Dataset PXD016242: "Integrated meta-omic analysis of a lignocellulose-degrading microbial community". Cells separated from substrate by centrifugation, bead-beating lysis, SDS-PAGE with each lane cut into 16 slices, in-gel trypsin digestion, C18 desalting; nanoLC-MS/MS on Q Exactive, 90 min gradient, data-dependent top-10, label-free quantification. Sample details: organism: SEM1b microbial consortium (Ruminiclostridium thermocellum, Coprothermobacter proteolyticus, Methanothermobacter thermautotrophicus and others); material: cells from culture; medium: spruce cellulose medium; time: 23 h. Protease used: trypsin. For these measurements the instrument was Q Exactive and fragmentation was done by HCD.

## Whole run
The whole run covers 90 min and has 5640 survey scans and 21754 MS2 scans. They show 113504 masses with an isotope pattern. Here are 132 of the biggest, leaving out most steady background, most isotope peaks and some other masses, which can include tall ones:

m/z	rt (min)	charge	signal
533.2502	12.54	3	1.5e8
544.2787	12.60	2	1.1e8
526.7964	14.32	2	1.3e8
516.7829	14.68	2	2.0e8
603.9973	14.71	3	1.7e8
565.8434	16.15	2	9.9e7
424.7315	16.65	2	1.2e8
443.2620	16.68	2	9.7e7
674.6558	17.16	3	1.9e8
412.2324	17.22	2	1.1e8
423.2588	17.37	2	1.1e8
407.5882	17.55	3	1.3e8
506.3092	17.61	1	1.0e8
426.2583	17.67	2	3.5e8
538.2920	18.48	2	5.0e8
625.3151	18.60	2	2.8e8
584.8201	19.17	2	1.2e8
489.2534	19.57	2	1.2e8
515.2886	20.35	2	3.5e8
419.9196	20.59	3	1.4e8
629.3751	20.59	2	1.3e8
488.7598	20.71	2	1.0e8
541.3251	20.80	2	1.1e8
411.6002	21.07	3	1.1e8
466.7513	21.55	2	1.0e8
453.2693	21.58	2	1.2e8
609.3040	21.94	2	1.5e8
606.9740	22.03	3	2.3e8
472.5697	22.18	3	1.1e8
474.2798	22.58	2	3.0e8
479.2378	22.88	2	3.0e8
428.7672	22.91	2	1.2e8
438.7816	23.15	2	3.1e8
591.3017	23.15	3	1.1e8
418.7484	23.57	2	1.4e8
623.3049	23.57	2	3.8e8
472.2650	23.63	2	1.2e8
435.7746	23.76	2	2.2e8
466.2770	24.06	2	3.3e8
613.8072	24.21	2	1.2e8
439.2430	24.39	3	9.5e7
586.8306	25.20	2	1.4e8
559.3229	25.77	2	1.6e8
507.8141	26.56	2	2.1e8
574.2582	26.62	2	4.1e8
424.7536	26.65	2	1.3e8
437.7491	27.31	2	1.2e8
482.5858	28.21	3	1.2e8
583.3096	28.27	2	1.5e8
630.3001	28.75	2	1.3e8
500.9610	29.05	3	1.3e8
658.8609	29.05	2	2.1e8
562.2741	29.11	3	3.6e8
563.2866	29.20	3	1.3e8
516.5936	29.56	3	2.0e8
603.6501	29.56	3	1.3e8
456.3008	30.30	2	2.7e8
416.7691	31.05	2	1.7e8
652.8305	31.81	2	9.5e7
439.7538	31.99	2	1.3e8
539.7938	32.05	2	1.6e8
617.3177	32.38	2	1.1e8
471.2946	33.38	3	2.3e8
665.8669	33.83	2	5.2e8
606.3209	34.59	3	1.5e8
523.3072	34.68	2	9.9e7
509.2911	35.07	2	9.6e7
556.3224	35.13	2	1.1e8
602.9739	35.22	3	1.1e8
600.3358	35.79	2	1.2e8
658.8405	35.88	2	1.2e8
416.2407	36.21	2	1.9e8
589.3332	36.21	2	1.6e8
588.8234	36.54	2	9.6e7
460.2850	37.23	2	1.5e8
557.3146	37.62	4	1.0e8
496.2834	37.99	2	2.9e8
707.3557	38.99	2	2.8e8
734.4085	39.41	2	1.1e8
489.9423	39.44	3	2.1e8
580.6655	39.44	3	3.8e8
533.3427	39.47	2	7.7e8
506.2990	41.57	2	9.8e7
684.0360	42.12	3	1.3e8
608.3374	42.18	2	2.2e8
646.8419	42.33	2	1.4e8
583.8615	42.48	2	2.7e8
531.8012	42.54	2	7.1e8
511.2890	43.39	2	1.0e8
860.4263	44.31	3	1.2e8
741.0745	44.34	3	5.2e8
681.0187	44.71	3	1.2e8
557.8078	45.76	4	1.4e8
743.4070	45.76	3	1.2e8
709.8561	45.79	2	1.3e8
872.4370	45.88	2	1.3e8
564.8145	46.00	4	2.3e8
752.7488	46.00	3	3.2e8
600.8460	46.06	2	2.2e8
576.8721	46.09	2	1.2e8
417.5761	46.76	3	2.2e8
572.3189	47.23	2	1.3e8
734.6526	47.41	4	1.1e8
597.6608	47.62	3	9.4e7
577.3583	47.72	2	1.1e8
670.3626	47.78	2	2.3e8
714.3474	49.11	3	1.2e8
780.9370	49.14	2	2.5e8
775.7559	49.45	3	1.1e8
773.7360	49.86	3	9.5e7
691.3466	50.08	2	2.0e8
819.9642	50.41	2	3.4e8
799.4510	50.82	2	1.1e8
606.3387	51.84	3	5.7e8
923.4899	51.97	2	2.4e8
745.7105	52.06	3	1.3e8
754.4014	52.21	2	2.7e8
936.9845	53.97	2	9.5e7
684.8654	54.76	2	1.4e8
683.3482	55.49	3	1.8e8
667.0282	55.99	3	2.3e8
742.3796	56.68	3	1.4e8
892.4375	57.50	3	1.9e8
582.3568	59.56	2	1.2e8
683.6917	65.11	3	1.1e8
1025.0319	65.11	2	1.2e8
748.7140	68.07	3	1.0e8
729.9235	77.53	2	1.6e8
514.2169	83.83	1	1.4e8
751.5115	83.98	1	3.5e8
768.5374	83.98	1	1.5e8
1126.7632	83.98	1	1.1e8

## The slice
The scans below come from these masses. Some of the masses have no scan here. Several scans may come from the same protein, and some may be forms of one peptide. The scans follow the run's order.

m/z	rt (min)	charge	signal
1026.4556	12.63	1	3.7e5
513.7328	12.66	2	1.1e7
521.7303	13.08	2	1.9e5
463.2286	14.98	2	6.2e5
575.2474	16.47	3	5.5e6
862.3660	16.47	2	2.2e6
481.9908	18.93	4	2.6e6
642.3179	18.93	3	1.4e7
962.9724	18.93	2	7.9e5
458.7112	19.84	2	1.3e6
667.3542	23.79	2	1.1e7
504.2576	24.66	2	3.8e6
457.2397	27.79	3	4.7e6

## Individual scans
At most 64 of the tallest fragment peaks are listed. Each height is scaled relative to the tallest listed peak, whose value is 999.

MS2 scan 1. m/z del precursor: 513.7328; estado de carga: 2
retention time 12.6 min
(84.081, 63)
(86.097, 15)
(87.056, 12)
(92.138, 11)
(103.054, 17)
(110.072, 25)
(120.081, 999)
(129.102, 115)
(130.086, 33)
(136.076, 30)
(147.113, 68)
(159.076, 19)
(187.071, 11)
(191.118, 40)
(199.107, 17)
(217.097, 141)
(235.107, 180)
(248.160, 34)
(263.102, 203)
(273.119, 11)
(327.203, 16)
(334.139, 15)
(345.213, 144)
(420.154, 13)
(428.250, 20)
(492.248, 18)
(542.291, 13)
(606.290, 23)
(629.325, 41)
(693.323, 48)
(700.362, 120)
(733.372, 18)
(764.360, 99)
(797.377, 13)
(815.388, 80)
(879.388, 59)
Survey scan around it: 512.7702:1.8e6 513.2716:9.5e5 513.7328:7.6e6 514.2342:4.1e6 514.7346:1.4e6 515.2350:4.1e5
Interpretation: FDASNM(+15.99)PTK (0.99)
Protein: 3-oxoacyl-[acyl-carrier-protein] synthase 2 (Cthe_0932, A3DDY7, Acetivibrio thermocellus)
Explained peaks:
- 120.081: imm F
- 263.102: b2
- 235.107: a2
- 345.213: y3
- 700.362: y7-CH4SO
- 129.102: y1-H2O
- 764.360: y7
- 815.388: y8-CH4SO
- 147.113: y1
- 84.081: imm K-NH3
- 879.388: y8
- 693.323: y6
- 629.325: y6-CH4SO
- 248.160: y2
- 130.086: y1-NH3
- 606.290: y5
- 428.250: y4-CH4SO
- 159.076: AS internal
- 492.248: y4
- 199.107: PT internal
- 327.203: y3-H2O
- 334.139: b3
- 420.154: ASNM(+15.99) internal
- 542.291: y5-CH4SO
- 87.056: imm N
- 273.119: ASN internal
- 187.071: DA internal

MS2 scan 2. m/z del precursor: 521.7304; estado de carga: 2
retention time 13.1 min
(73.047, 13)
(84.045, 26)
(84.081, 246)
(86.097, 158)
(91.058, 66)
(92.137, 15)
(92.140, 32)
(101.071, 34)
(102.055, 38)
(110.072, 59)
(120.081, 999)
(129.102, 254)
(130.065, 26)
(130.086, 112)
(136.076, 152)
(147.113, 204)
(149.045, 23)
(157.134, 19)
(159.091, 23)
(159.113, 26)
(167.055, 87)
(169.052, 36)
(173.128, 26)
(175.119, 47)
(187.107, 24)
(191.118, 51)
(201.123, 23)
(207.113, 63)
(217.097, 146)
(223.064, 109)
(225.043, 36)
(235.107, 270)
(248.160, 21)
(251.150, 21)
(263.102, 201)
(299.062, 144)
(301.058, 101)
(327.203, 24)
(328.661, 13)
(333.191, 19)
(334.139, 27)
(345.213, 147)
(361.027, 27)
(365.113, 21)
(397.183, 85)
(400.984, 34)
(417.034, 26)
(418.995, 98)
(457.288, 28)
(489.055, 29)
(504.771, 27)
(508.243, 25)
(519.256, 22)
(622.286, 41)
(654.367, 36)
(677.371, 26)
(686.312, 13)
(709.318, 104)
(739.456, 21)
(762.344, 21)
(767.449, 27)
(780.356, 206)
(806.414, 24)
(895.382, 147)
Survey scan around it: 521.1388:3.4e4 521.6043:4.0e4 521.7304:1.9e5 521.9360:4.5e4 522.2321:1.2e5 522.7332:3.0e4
Against scan 1, the neutral mass is about 16.00 Da heavier. The peaks in common include that scan's b2, b3, y1, y2 and y3. Shifted by that mass: scan 1's y4 to 508.243, y5 to 622.286, y6 to 709.318, y7 to 780.356, y8 to 895.382.
Interpretation: FDASNM(+31.99)PTK (0.90)
Protein: 3-oxoacyl-[acyl-carrier-protein] synthase 2 (Cthe_0932, A3DDY7, Acetivibrio thermocellus)
Explained peaks:
- 120.081: imm F
- 235.107: a2
- 129.102: y1-H2O
- 84.081: imm K-NH3
- 780.356: y7
- 147.113: y1
- 263.102: b2
- 895.382: y8
- 345.213: y3
- 130.086: y1-NH3
- 709.318: y6
- 622.286: y5
- 334.139: b3
- 508.243: y4
- 327.203: y3-H2O
- 248.160: y2
- 762.344: y7-H2O
- 365.113: SNM(+31.99) internal

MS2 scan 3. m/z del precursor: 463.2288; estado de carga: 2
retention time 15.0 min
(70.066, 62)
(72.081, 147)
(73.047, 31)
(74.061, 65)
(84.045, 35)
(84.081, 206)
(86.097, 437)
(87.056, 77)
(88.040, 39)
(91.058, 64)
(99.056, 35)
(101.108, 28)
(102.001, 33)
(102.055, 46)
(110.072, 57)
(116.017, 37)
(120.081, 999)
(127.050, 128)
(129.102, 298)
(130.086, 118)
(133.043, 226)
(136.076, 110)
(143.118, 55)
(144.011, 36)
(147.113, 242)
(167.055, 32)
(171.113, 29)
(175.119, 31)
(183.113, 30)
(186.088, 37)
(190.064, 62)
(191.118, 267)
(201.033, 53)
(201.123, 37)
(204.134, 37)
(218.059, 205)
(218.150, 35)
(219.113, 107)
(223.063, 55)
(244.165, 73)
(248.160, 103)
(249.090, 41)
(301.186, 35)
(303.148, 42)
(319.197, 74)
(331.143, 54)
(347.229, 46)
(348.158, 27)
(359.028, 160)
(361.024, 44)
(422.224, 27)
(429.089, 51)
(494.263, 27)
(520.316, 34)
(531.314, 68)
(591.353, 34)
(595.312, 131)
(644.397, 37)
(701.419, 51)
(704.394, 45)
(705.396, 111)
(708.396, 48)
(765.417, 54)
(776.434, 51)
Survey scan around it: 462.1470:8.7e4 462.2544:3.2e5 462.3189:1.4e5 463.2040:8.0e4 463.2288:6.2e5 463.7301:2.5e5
Interpretation: C(+57.02)GITM(+15.99)VTK (0.99)
Protein: 3-oxoacyl-[acyl-carrier-protein] synthase 2 (Cthe_0932, A3DDY7, Acetivibrio thermocellus)
Explained peaks:
- 86.097: imm L/I
- 129.102: y1-H2O
- 147.113: y1
- 133.043: a1
- 84.081: imm K-NH3
- 218.059: b2
- 72.081: imm V
- 595.312: y5
- 130.086: y1-NH3
- 248.160: y2
- 531.314: y5-CH4SO
- 74.061: imm T
- 190.064: a2
- 765.417: y7
- 331.143: b3
- 701.419: y7-CH4SO
- 708.396: y6
- 347.229: y3
- 303.148: a3
- 644.397: y6-CH4SO
- 101.108: imm K
- 494.263: y4
- 348.158: TM(+15.99)V internal

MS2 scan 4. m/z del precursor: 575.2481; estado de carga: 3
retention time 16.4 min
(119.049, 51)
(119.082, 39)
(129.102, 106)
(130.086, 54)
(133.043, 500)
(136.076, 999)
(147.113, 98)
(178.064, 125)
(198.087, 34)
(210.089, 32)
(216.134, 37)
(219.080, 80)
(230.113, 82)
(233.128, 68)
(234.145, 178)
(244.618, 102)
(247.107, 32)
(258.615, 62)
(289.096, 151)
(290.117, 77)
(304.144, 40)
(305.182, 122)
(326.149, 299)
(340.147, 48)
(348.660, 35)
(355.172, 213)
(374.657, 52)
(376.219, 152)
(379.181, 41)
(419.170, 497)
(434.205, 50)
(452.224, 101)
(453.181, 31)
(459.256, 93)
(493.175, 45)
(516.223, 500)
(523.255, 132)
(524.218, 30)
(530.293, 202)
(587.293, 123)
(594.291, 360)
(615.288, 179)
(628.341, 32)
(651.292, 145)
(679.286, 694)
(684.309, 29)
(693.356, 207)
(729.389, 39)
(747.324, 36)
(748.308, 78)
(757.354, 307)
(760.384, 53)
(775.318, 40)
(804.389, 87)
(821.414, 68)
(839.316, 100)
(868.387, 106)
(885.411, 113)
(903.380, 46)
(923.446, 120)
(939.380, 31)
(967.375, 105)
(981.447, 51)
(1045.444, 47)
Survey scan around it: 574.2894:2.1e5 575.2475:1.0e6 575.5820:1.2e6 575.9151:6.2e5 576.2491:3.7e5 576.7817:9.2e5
Interpretation: RM(+15.99)DPYC(+57.02)QYAM(+15.99)AASK (0.99)
Protein: 3-oxoacyl-[acyl-carrier-protein] synthase 2 (Cthe_0932, A3DDY7, Acetivibrio thermocellus)
Explained peaks:
- 136.076: imm Y
- 679.286: b5
- 516.223: b4
- 133.043: imm C(cam)
- 419.170: b3
- 594.291: y6
- 757.354: y7
- 355.172: b3-CH4SO
- 693.356: y7-CH4SO
- 530.293: y6-CH4SO
- 615.288: b5-CH4SO
- 234.145: y2
- 376.219: y4
- 289.096: C(+57.02)Q internal
- 651.292: a5
- 523.255: y5
- 305.182: y3
- 885.411: y8
- 129.102: y1-H2O
- 868.387: y8-NH3
- 967.375: b7
- 452.224: b4-CH4SO
- 839.316: b6
- 147.113: y1
- 459.256: y5-CH4SO
- 230.113: AAS internal
- 219.080: AM(+15.99) internal
- 290.117: AM(+15.99)A internal
- 821.414: y8-CH4SO
- 258.615: b4²⁺
- 130.086: y1-NH3
- 981.447: y9-CH4SO
- 434.205: y8-H2O²⁺
- 340.147: b5²⁺
- 1045.444: y9
- 903.380: b7-CH4SO
- 379.181: y7²⁺
- 775.318: b6-CH4SO
- 304.144: b2
- 216.134: y2-H2O
- 210.089: b3²⁺
- 939.380: a7
- 453.181: YAM(+15.99)A internal

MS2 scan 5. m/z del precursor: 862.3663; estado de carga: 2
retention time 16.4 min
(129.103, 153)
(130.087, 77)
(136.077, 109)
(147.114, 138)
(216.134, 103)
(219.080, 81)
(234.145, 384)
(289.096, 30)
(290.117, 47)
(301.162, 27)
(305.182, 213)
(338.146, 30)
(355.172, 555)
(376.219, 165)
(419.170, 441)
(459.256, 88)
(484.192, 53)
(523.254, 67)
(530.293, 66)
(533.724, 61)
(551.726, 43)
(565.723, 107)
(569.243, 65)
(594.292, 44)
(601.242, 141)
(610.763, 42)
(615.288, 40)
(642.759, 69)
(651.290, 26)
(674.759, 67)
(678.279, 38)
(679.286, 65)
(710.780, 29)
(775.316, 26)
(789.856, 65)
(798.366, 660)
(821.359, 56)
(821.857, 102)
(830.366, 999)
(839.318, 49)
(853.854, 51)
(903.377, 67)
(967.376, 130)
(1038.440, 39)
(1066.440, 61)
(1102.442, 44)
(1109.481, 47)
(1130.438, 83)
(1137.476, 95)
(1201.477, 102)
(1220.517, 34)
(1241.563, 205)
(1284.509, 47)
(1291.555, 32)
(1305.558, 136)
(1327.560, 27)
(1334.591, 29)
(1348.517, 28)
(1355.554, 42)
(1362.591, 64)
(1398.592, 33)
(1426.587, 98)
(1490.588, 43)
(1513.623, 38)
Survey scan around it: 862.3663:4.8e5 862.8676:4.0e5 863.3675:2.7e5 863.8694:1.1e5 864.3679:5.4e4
The same neutral mass as scan 4, in a different charge state and at about the same time. The peaks in common include that scan's b6, b7, y1, y2, y3, y4, y5 and y6.
Interpretation: RM(+15.99)DPYC(+57.02)QYAM(+15.99)AASK (0.99)
Protein: 3-oxoacyl-[acyl-carrier-protein] synthase 2 (Cthe_0932, A3DDY7, Acetivibrio thermocellus)
Explained peaks:
- 830.366: p-CH4SO²⁺
- 355.172: b3-CH4SO
- 419.170: b3
- 234.145: y2
- 305.182: y3
- 1241.563: y11-CH4SO
- 376.219: y4
- 129.103: y1-H2O
- 601.242: b9²⁺
- 147.114: y1
- 1305.558: y11
- 967.376: b7
- 136.077: imm Y
- 565.723: b8²⁺
- 216.134: y2-H2O
- 1201.477: b9
- 1426.587: b12-CH4SO
- 1137.476: b9-CH4SO
- 459.256: y5-CH4SO
- 1130.438: b8
- 130.087: y1-NH3
- 903.377: b7-CH4SO
- 523.254: y5
- 674.759: b10²⁺
- 530.293: y6-CH4SO
- 679.286: b5
- 1066.440: b8-CH4SO
- 484.192: b7²⁺
- 853.854: p-NH3²⁺
- 839.318: b6
- 1284.509: b10-CH4SO
- 290.117: AM(+15.99)A internal
- 1102.442: a8
- 594.292: y6
- 1490.588: b12
- 1355.554: b11-CH4SO
- 615.288: b5-CH4SO
- 1513.623: b13-CH4SO
- 1348.517: b10
- 775.316: y13-H2O²⁺
- 651.290: a5

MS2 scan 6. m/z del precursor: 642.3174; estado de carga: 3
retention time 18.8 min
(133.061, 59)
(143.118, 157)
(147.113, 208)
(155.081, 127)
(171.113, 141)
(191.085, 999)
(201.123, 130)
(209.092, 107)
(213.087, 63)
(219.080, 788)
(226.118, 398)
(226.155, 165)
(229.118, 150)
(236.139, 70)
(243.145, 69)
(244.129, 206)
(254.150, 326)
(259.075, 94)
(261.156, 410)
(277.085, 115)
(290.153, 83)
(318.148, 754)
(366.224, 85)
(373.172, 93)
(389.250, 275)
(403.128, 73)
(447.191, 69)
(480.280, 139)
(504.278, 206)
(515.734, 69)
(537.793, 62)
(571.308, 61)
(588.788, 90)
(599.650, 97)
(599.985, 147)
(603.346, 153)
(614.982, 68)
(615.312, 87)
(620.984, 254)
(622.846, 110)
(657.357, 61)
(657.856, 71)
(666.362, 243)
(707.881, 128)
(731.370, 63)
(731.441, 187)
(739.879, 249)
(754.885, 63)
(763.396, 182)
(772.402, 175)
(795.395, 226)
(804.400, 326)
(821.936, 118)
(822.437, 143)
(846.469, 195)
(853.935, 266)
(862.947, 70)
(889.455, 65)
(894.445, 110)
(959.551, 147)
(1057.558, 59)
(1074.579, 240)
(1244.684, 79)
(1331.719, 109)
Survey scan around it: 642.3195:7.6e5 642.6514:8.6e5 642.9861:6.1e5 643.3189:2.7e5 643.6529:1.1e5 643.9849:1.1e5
Interpretation: M(+15.99)AVEM(+15.99)SGLDLDKVDKNK (0.99)
Protein: 3-oxoacyl-[acyl-carrier-protein] synthase 2 (Cthe_0932, A3DDY7, Acetivibrio thermocellus)
Explained peaks:
- 191.085: a2
- 219.080: b2
- 318.148: b3
- 261.156: y2
- 254.150: b3-CH4SO
- 804.400: y14²⁺
- 389.250: y3
- 853.935: y15²⁺
- 620.984: p-CH4SO³⁺
- 739.879: y13²⁺
- 666.362: y12²⁺
- 1074.579: y9
- 795.395: y14-H2O²⁺
- 147.113: y1
- 244.129: y2-NH3
- 504.278: y4
- 846.469: y7
- 731.441: y6
- 772.402: y14-CH4SO²⁺
- 143.118: AV-CO internal
- 603.346: y5
- 229.118: VE internal
- 959.551: y8
- 822.437: y15-CH4SO²⁺+i
- 171.113: AV internal
- 480.280: y8²⁺
- 201.123: VE-CO internal
- 707.881: y13-CH4SO²⁺
- 155.081: b2-CH4SO
- 821.936: y15-CH4SO²⁺
- 277.085: EM(+15.99) internal
- 622.846: y11²⁺
- 1331.719: y12
- 259.075: EM(+15.99)-H2O internal
- 373.172: SGLD internal
- 366.224: y6²⁺
- 290.153: a3
- 1244.684: y11
- 657.856: y12-H2O²⁺+i
- 243.145: y2-H2O
- 447.191: b4
- 889.455: y16²⁺
- 731.370: y13-NH3²⁺
- 537.793: y9²⁺
- 657.357: y12-H2O²⁺
- 1057.558: y9-NH3

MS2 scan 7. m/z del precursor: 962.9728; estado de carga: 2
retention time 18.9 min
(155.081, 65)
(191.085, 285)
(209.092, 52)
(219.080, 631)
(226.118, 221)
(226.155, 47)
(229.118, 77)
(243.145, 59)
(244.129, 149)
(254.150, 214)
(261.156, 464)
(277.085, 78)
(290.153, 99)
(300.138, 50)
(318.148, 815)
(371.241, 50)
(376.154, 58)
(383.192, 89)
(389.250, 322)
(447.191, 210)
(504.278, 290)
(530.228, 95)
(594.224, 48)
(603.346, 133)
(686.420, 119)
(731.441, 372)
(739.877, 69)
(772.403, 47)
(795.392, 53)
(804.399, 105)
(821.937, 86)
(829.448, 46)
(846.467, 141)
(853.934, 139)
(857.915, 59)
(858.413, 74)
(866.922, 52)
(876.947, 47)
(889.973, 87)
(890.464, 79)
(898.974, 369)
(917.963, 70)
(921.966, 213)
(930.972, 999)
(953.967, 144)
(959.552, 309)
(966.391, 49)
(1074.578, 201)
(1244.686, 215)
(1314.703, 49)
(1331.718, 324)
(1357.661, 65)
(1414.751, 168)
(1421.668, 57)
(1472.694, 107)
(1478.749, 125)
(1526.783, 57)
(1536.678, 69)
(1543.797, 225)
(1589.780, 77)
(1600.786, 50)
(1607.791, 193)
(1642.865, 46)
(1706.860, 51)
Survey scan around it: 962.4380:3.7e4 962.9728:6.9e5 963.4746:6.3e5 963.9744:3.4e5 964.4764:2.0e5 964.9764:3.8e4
The same neutral mass as scan 6, at another charge and at about the same time. Recurring here: scan 6's y7, y8, y9, y11, y12, y13²⁺, y14²⁺ and y15²⁺.
Interpretation: M(+15.99)AVEM(+15.99)SGLDLDKVDKNK (0.99)
Protein: 3-oxoacyl-[acyl-carrier-protein] synthase 2 (Cthe_0932, A3DDY7, Acetivibrio thermocellus)
Explained peaks:
- 930.972: p-CH4SO²⁺
- 318.148: b3
- 219.080: b2
- 261.156: y2
- 731.441: y6
- 1331.718: y12
- 389.250: y3
- 959.552: y8
- 504.278: y4
- 191.085: a2
- 1543.797: y14-CH4SO
- 1244.686: y11
- 254.150: b3-CH4SO
- 447.191: b4
- 1074.578: y9
- 1607.791: y14
- 1414.751: y13-CH4SO
- 244.129: y2-NH3
- 953.967: p-H2O²⁺
- 846.467: y7
- 853.934: y15²⁺
- 603.346: y5
- 1478.749: y13
- 1472.694: b14-CH4SO
- 804.399: y14²⁺
- 290.153: a3
- 530.228: b5-CH4SO
- 383.192: b4-CH4SO
- 821.937: y15-CH4SO²⁺
- 277.085: EM(+15.99) internal
- 1589.780: y14-H2O
- 229.118: VE internal
- 1536.678: b14
- 739.877: y13²⁺
- 1357.661: b13-CH4SO
- 155.081: b2-CH4SO
- 243.145: y2-H2O
- 376.154: VEM(+15.99) internal
- 1421.668: b13
- 795.392: y14-H2O²⁺
- 1706.860: y15
- 300.138: b3-H2O
- 371.241: y3-H2O
- 1600.786: b15-CH4SO
- 966.391: b9
- 594.224: b5
- 772.403: y14-CH4SO²⁺
- 829.448: y7-NH3
- 1642.865: y15-CH4SO

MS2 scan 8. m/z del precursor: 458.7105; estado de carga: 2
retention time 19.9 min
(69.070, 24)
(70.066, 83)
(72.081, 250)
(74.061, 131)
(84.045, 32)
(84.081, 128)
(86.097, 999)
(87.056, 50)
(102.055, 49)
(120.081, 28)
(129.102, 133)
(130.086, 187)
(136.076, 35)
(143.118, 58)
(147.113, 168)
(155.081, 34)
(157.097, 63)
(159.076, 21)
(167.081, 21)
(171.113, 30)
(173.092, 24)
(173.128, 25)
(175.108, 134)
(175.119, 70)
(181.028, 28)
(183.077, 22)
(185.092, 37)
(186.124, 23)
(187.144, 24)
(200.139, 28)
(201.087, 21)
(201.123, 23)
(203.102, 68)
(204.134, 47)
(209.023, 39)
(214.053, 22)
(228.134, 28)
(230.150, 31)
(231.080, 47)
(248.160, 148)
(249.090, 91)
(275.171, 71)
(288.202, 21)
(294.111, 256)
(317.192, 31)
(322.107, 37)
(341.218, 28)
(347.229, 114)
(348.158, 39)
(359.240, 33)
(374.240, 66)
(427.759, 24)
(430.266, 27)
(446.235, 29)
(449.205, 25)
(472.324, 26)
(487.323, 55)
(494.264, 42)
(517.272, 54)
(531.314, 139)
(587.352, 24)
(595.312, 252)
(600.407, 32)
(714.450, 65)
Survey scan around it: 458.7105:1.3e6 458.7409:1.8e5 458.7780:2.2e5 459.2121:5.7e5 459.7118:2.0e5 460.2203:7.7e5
Compared with scan 3, the neutral mass is about 9.04 Da lighter. The peaks in common include that scan's y1, y2, y3, y4 and y5. Shifted by that mass: scan 3's b2 to 209.023, b3 to 322.107.
Interpretation: C(+47.98)GITM(+15.99)VTK (0.85)
Protein: 3-oxoacyl-[acyl-carrier-protein] synthase 2 (Cthe_0932, A3DDY7, Acetivibrio thermocellus)
Explained peaks:
- 86.097: imm L/I
- 294.111: a3
- 595.312: y5
- 72.081: imm V
- 130.086: y1-NH3
- 147.113: y1
- 248.160: y2
- 531.314: y5-CH4SO
- 129.102: y1-H2O
- 74.061: imm T
- 84.081: imm K-NH3
- 347.229: y3
- 249.090: TM(+15.99) internal
- 143.118: GI-CO internal
- 231.080: TM(+15.99)-H2O internal
- 494.264: y4
- 209.023: b2
- 348.158: TM(+15.99)V internal
- 322.107: b3
- 230.150: y2-H2O
- 171.113: GI internal
- 181.028: a2
- 430.266: y4-CH4SO
- 173.128: VT-CO internal
- 449.205: TM(+15.99)VT internal
- 201.123: VT internal

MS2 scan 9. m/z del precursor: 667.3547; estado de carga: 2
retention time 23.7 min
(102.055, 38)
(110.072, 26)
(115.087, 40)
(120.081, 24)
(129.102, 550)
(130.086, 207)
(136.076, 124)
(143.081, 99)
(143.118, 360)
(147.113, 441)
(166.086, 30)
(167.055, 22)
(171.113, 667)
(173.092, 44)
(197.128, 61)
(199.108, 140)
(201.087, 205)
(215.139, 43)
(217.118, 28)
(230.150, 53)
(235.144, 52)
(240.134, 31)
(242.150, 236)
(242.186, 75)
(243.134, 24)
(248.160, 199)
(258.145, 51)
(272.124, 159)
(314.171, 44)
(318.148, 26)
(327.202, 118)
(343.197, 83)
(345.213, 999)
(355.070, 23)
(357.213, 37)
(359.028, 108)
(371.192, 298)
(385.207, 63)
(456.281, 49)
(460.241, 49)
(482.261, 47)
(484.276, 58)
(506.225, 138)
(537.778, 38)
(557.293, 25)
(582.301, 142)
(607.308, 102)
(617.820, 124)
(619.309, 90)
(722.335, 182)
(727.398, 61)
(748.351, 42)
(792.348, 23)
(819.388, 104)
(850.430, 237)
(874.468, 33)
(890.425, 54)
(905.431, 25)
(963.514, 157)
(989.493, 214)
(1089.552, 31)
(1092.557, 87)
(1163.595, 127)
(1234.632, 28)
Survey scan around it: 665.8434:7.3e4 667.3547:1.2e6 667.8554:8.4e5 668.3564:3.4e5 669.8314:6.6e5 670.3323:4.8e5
Interpretation: VAAEIKDFDPTK (0.99)
Protein: 3-oxoacyl-[acyl-carrier-protein] synthase 2 (Cthe_0932, A3DDY7, Acetivibrio thermocellus)
Explained peaks:
- 345.213: y3
- 171.113: b2
- 129.102: y1-H2O
- 147.113: y1
- 143.118: a2
- 371.192: b4
- 850.430: y7
- 242.150: b3
- 989.493: b9
- 130.086: y1-NH3
- 201.087: AE internal
- 248.160: y2
- 722.335: y6
- 272.124: AAE internal
- 963.514: y8
- 582.301: y10²⁺
- 199.108: PT internal
- 506.225: KDFD internal
- 1163.595: y10
- 617.820: y11²⁺
- 327.202: y3-H2O
- 607.308: y5
- 143.081: AA internal
- 1092.557: y9
- 343.197: a4
- 242.186: IK internal
- 385.207: AAEI internal
- 727.398: b7
- 484.276: b5
- 230.150: y2-H2O
- 456.281: a5
- 460.241: y4
- 482.261: y8²⁺
- 314.171: AEI internal
- 173.092: AE-CO internal
- 215.139: EI-CO internal
- 115.087: AA-CO internal
- 102.055: imm E
- 537.778: y9-H2O²⁺
- 357.213: IKD internal
- 874.468: b8
- 1234.632: y11
- 120.081: imm F
- 243.134: EI internal

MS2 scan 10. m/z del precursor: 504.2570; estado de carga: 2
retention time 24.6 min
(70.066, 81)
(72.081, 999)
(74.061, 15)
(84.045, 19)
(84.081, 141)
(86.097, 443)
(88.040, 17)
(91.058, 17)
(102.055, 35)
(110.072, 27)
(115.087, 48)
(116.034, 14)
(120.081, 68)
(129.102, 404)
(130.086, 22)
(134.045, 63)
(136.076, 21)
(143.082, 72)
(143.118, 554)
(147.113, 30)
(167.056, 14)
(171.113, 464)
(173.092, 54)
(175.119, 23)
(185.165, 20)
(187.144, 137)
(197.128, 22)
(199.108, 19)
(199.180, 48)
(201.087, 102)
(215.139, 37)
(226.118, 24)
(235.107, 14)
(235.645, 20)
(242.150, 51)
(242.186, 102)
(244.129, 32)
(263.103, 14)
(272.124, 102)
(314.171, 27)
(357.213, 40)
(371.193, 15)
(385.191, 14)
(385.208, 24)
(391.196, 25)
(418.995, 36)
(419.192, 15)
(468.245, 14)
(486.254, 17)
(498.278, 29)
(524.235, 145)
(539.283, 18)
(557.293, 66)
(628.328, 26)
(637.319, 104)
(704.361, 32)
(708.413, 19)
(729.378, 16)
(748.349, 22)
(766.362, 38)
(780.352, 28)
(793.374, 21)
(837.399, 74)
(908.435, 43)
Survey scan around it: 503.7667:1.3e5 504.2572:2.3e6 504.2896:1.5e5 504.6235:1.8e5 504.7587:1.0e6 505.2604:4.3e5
Against scan 9, the neutral mass is about 326.20 Da lighter. Recurring here: that scan's b2, b3 and b4. Moved by the same mass: scan 9's y4 to 134.045 (y1 here), y7 to 524.235 (y4 here), y8 to 637.319 (y5 here), y9 to 766.362 (y6 here), y10 to 837.399 (y7 here).
Interpretation: VAAEIKDFD (0.99)
Protein: 3-oxoacyl-[acyl-carrier-protein] synthase 2 (Cthe_0932, A3DDY7, Acetivibrio thermocellus)
Explained peaks:
- 72.081: imm V
- 143.118: a2
- 171.113: b2
- 86.097: imm L/I
- 524.235: y4
- 84.081: imm K-NH3
- 637.319: y5
- 201.087: AE internal
- 272.124: AAE internal
- 242.186: IK internal
- 837.399: y7
- 143.082: AA internal
- 120.081: imm F
- 134.045: y1
- 173.092: AE-CO internal
- 242.150: b3
- 115.087: AA-CO internal
- 908.435: y8
- 357.213: IKD internal
- 766.362: y6
- 102.055: imm E
- 244.129: KD internal
- 314.171: AEI internal
- 391.196: KDF internal
- 385.208: AAEI internal
- 748.349: y6-H2O
- 84.045: imm E-H2O
- 486.254: EIKD internal
- 88.040: imm D
- 371.193: b4
- 263.103: y2-H2O
- 116.034: y1-H2O

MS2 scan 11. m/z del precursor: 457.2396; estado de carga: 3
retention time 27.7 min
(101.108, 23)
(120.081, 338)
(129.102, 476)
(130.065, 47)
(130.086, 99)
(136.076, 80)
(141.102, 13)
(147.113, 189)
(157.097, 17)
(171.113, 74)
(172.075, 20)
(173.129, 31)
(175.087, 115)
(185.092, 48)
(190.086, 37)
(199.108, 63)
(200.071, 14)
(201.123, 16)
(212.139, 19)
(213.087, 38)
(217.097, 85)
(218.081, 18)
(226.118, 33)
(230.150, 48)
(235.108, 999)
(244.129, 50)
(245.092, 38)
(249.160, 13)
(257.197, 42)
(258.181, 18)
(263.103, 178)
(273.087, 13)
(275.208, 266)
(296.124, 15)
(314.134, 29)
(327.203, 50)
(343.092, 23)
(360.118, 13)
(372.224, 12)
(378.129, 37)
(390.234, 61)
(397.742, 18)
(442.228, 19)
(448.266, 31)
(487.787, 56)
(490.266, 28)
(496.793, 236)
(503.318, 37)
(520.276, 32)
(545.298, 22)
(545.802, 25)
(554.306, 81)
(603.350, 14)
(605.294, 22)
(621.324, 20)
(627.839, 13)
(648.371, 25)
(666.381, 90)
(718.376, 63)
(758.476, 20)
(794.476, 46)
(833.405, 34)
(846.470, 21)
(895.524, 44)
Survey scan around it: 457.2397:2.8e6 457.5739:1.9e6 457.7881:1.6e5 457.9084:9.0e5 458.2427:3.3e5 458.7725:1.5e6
Interpretation: DFDPTKYIDKK (0.99)
Protein: 3-oxoacyl-[acyl-carrier-protein] synthase 2 (Cthe_0932, A3DDY7, Acetivibrio thermocellus)
Explained peaks:
- 235.108: a2
- 129.102: y1-H2O
- 120.081: imm F
- 275.208: y2
- 496.793: y8²⁺
- 147.113: y1
- 263.103: b2
- 130.086: y1-NH3
- 666.381: y5
- 554.306: y9²⁺
- 136.076: imm Y
- 171.113: PT-CO internal
- 718.376: PTKYID internal
- 199.108: PT internal
- 390.234: y3
- 487.787: y8-H2O²⁺
- 327.203: PTK internal
- 244.129: DK internal
- 185.092: DP-CO internal
- 230.150: TK internal
- 794.476: y6
- 895.524: y7
- 257.197: y2-H2O
- 245.092: b2-H2O
- 213.087: DP internal
- 503.318: y4
- 378.129: b3
- 520.276: KYID internal
- 448.266: y7²⁺
- 314.134: DPT internal
- 490.266: PTKY internal
- 648.371: y5-H2O
- 545.802: y9-H2O²⁺+i
- 101.108: imm K
- 545.298: y9-H2O²⁺
- 442.228: DPTK internal
- 212.139: TK-H2O internal
- 397.742: y6²⁺
- 258.181: y2-NH3
- 296.124: DPT-H2O internal
- 603.350: PTKYI internal
- 360.118: b3-H2O
- 627.839: y10²⁺
- 372.224: y3-H2O

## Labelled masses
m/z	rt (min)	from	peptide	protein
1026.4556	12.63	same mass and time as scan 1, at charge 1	FDASNM(+15.99)PTK	3-oxoacyl-[acyl-carrier-protein] synthase 2 (A3DDY7)
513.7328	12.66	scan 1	FDASNM(+15.99)PTK	3-oxoacyl-[acyl-carrier-protein] synthase 2 (A3DDY7)
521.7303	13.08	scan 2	FDASNM(+31.99)PTK	3-oxoacyl-[acyl-carrier-protein] synthase 2 (A3DDY7)
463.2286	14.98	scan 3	C(+57.02)GITM(+15.99)VTK	3-oxoacyl-[acyl-carrier-protein] synthase 2 (A3DDY7)
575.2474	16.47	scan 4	RM(+15.99)DPYC(+57.02)QYAM(+15.99)AASK	3-oxoacyl-[acyl-carrier-protein] synthase 2 (A3DDY7)
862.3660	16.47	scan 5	RM(+15.99)DPYC(+57.02)QYAM(+15.99)AASK	3-oxoacyl-[acyl-carrier-protein] synthase 2 (A3DDY7)
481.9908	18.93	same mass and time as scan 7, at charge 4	M(+15.99)AVEM(+15.99)SGLDLDKVDKNK	3-oxoacyl-[acyl-carrier-protein] synthase 2 (A3DDY7)
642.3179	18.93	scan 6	M(+15.99)AVEM(+15.99)SGLDLDKVDKNK	3-oxoacyl-[acyl-carrier-protein] synthase 2 (A3DDY7)
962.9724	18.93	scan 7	M(+15.99)AVEM(+15.99)SGLDLDKVDKNK	3-oxoacyl-[acyl-carrier-protein] synthase 2 (A3DDY7)
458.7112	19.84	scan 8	C(+47.98)GITM(+15.99)VTK	3-oxoacyl-[acyl-carrier-protein] synthase 2 (A3DDY7)
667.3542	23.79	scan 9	VAAEIKDFDPTK	3-oxoacyl-[acyl-carrier-protein] synthase 2 (A3DDY7)
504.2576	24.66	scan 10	VAAEIKDFD	3-oxoacyl-[acyl-carrier-protein] synthase 2 (A3DDY7)
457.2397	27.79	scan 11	DFDPTKYIDKK	3-oxoacyl-[acyl-carrier-protein] synthase 2 (A3DDY7)

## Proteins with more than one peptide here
- Scans 1, 2, 3, 4, 5, 6, 7, 8, 9, 10 and 11: 7 peptides of 3-oxoacyl-[acyl-carrier-protein] synthase 2 (Cthe_0932, A3DDY7, Acetivibrio thermocellus). These scans cover residues 32-65 and 69-99 of its 411 residues.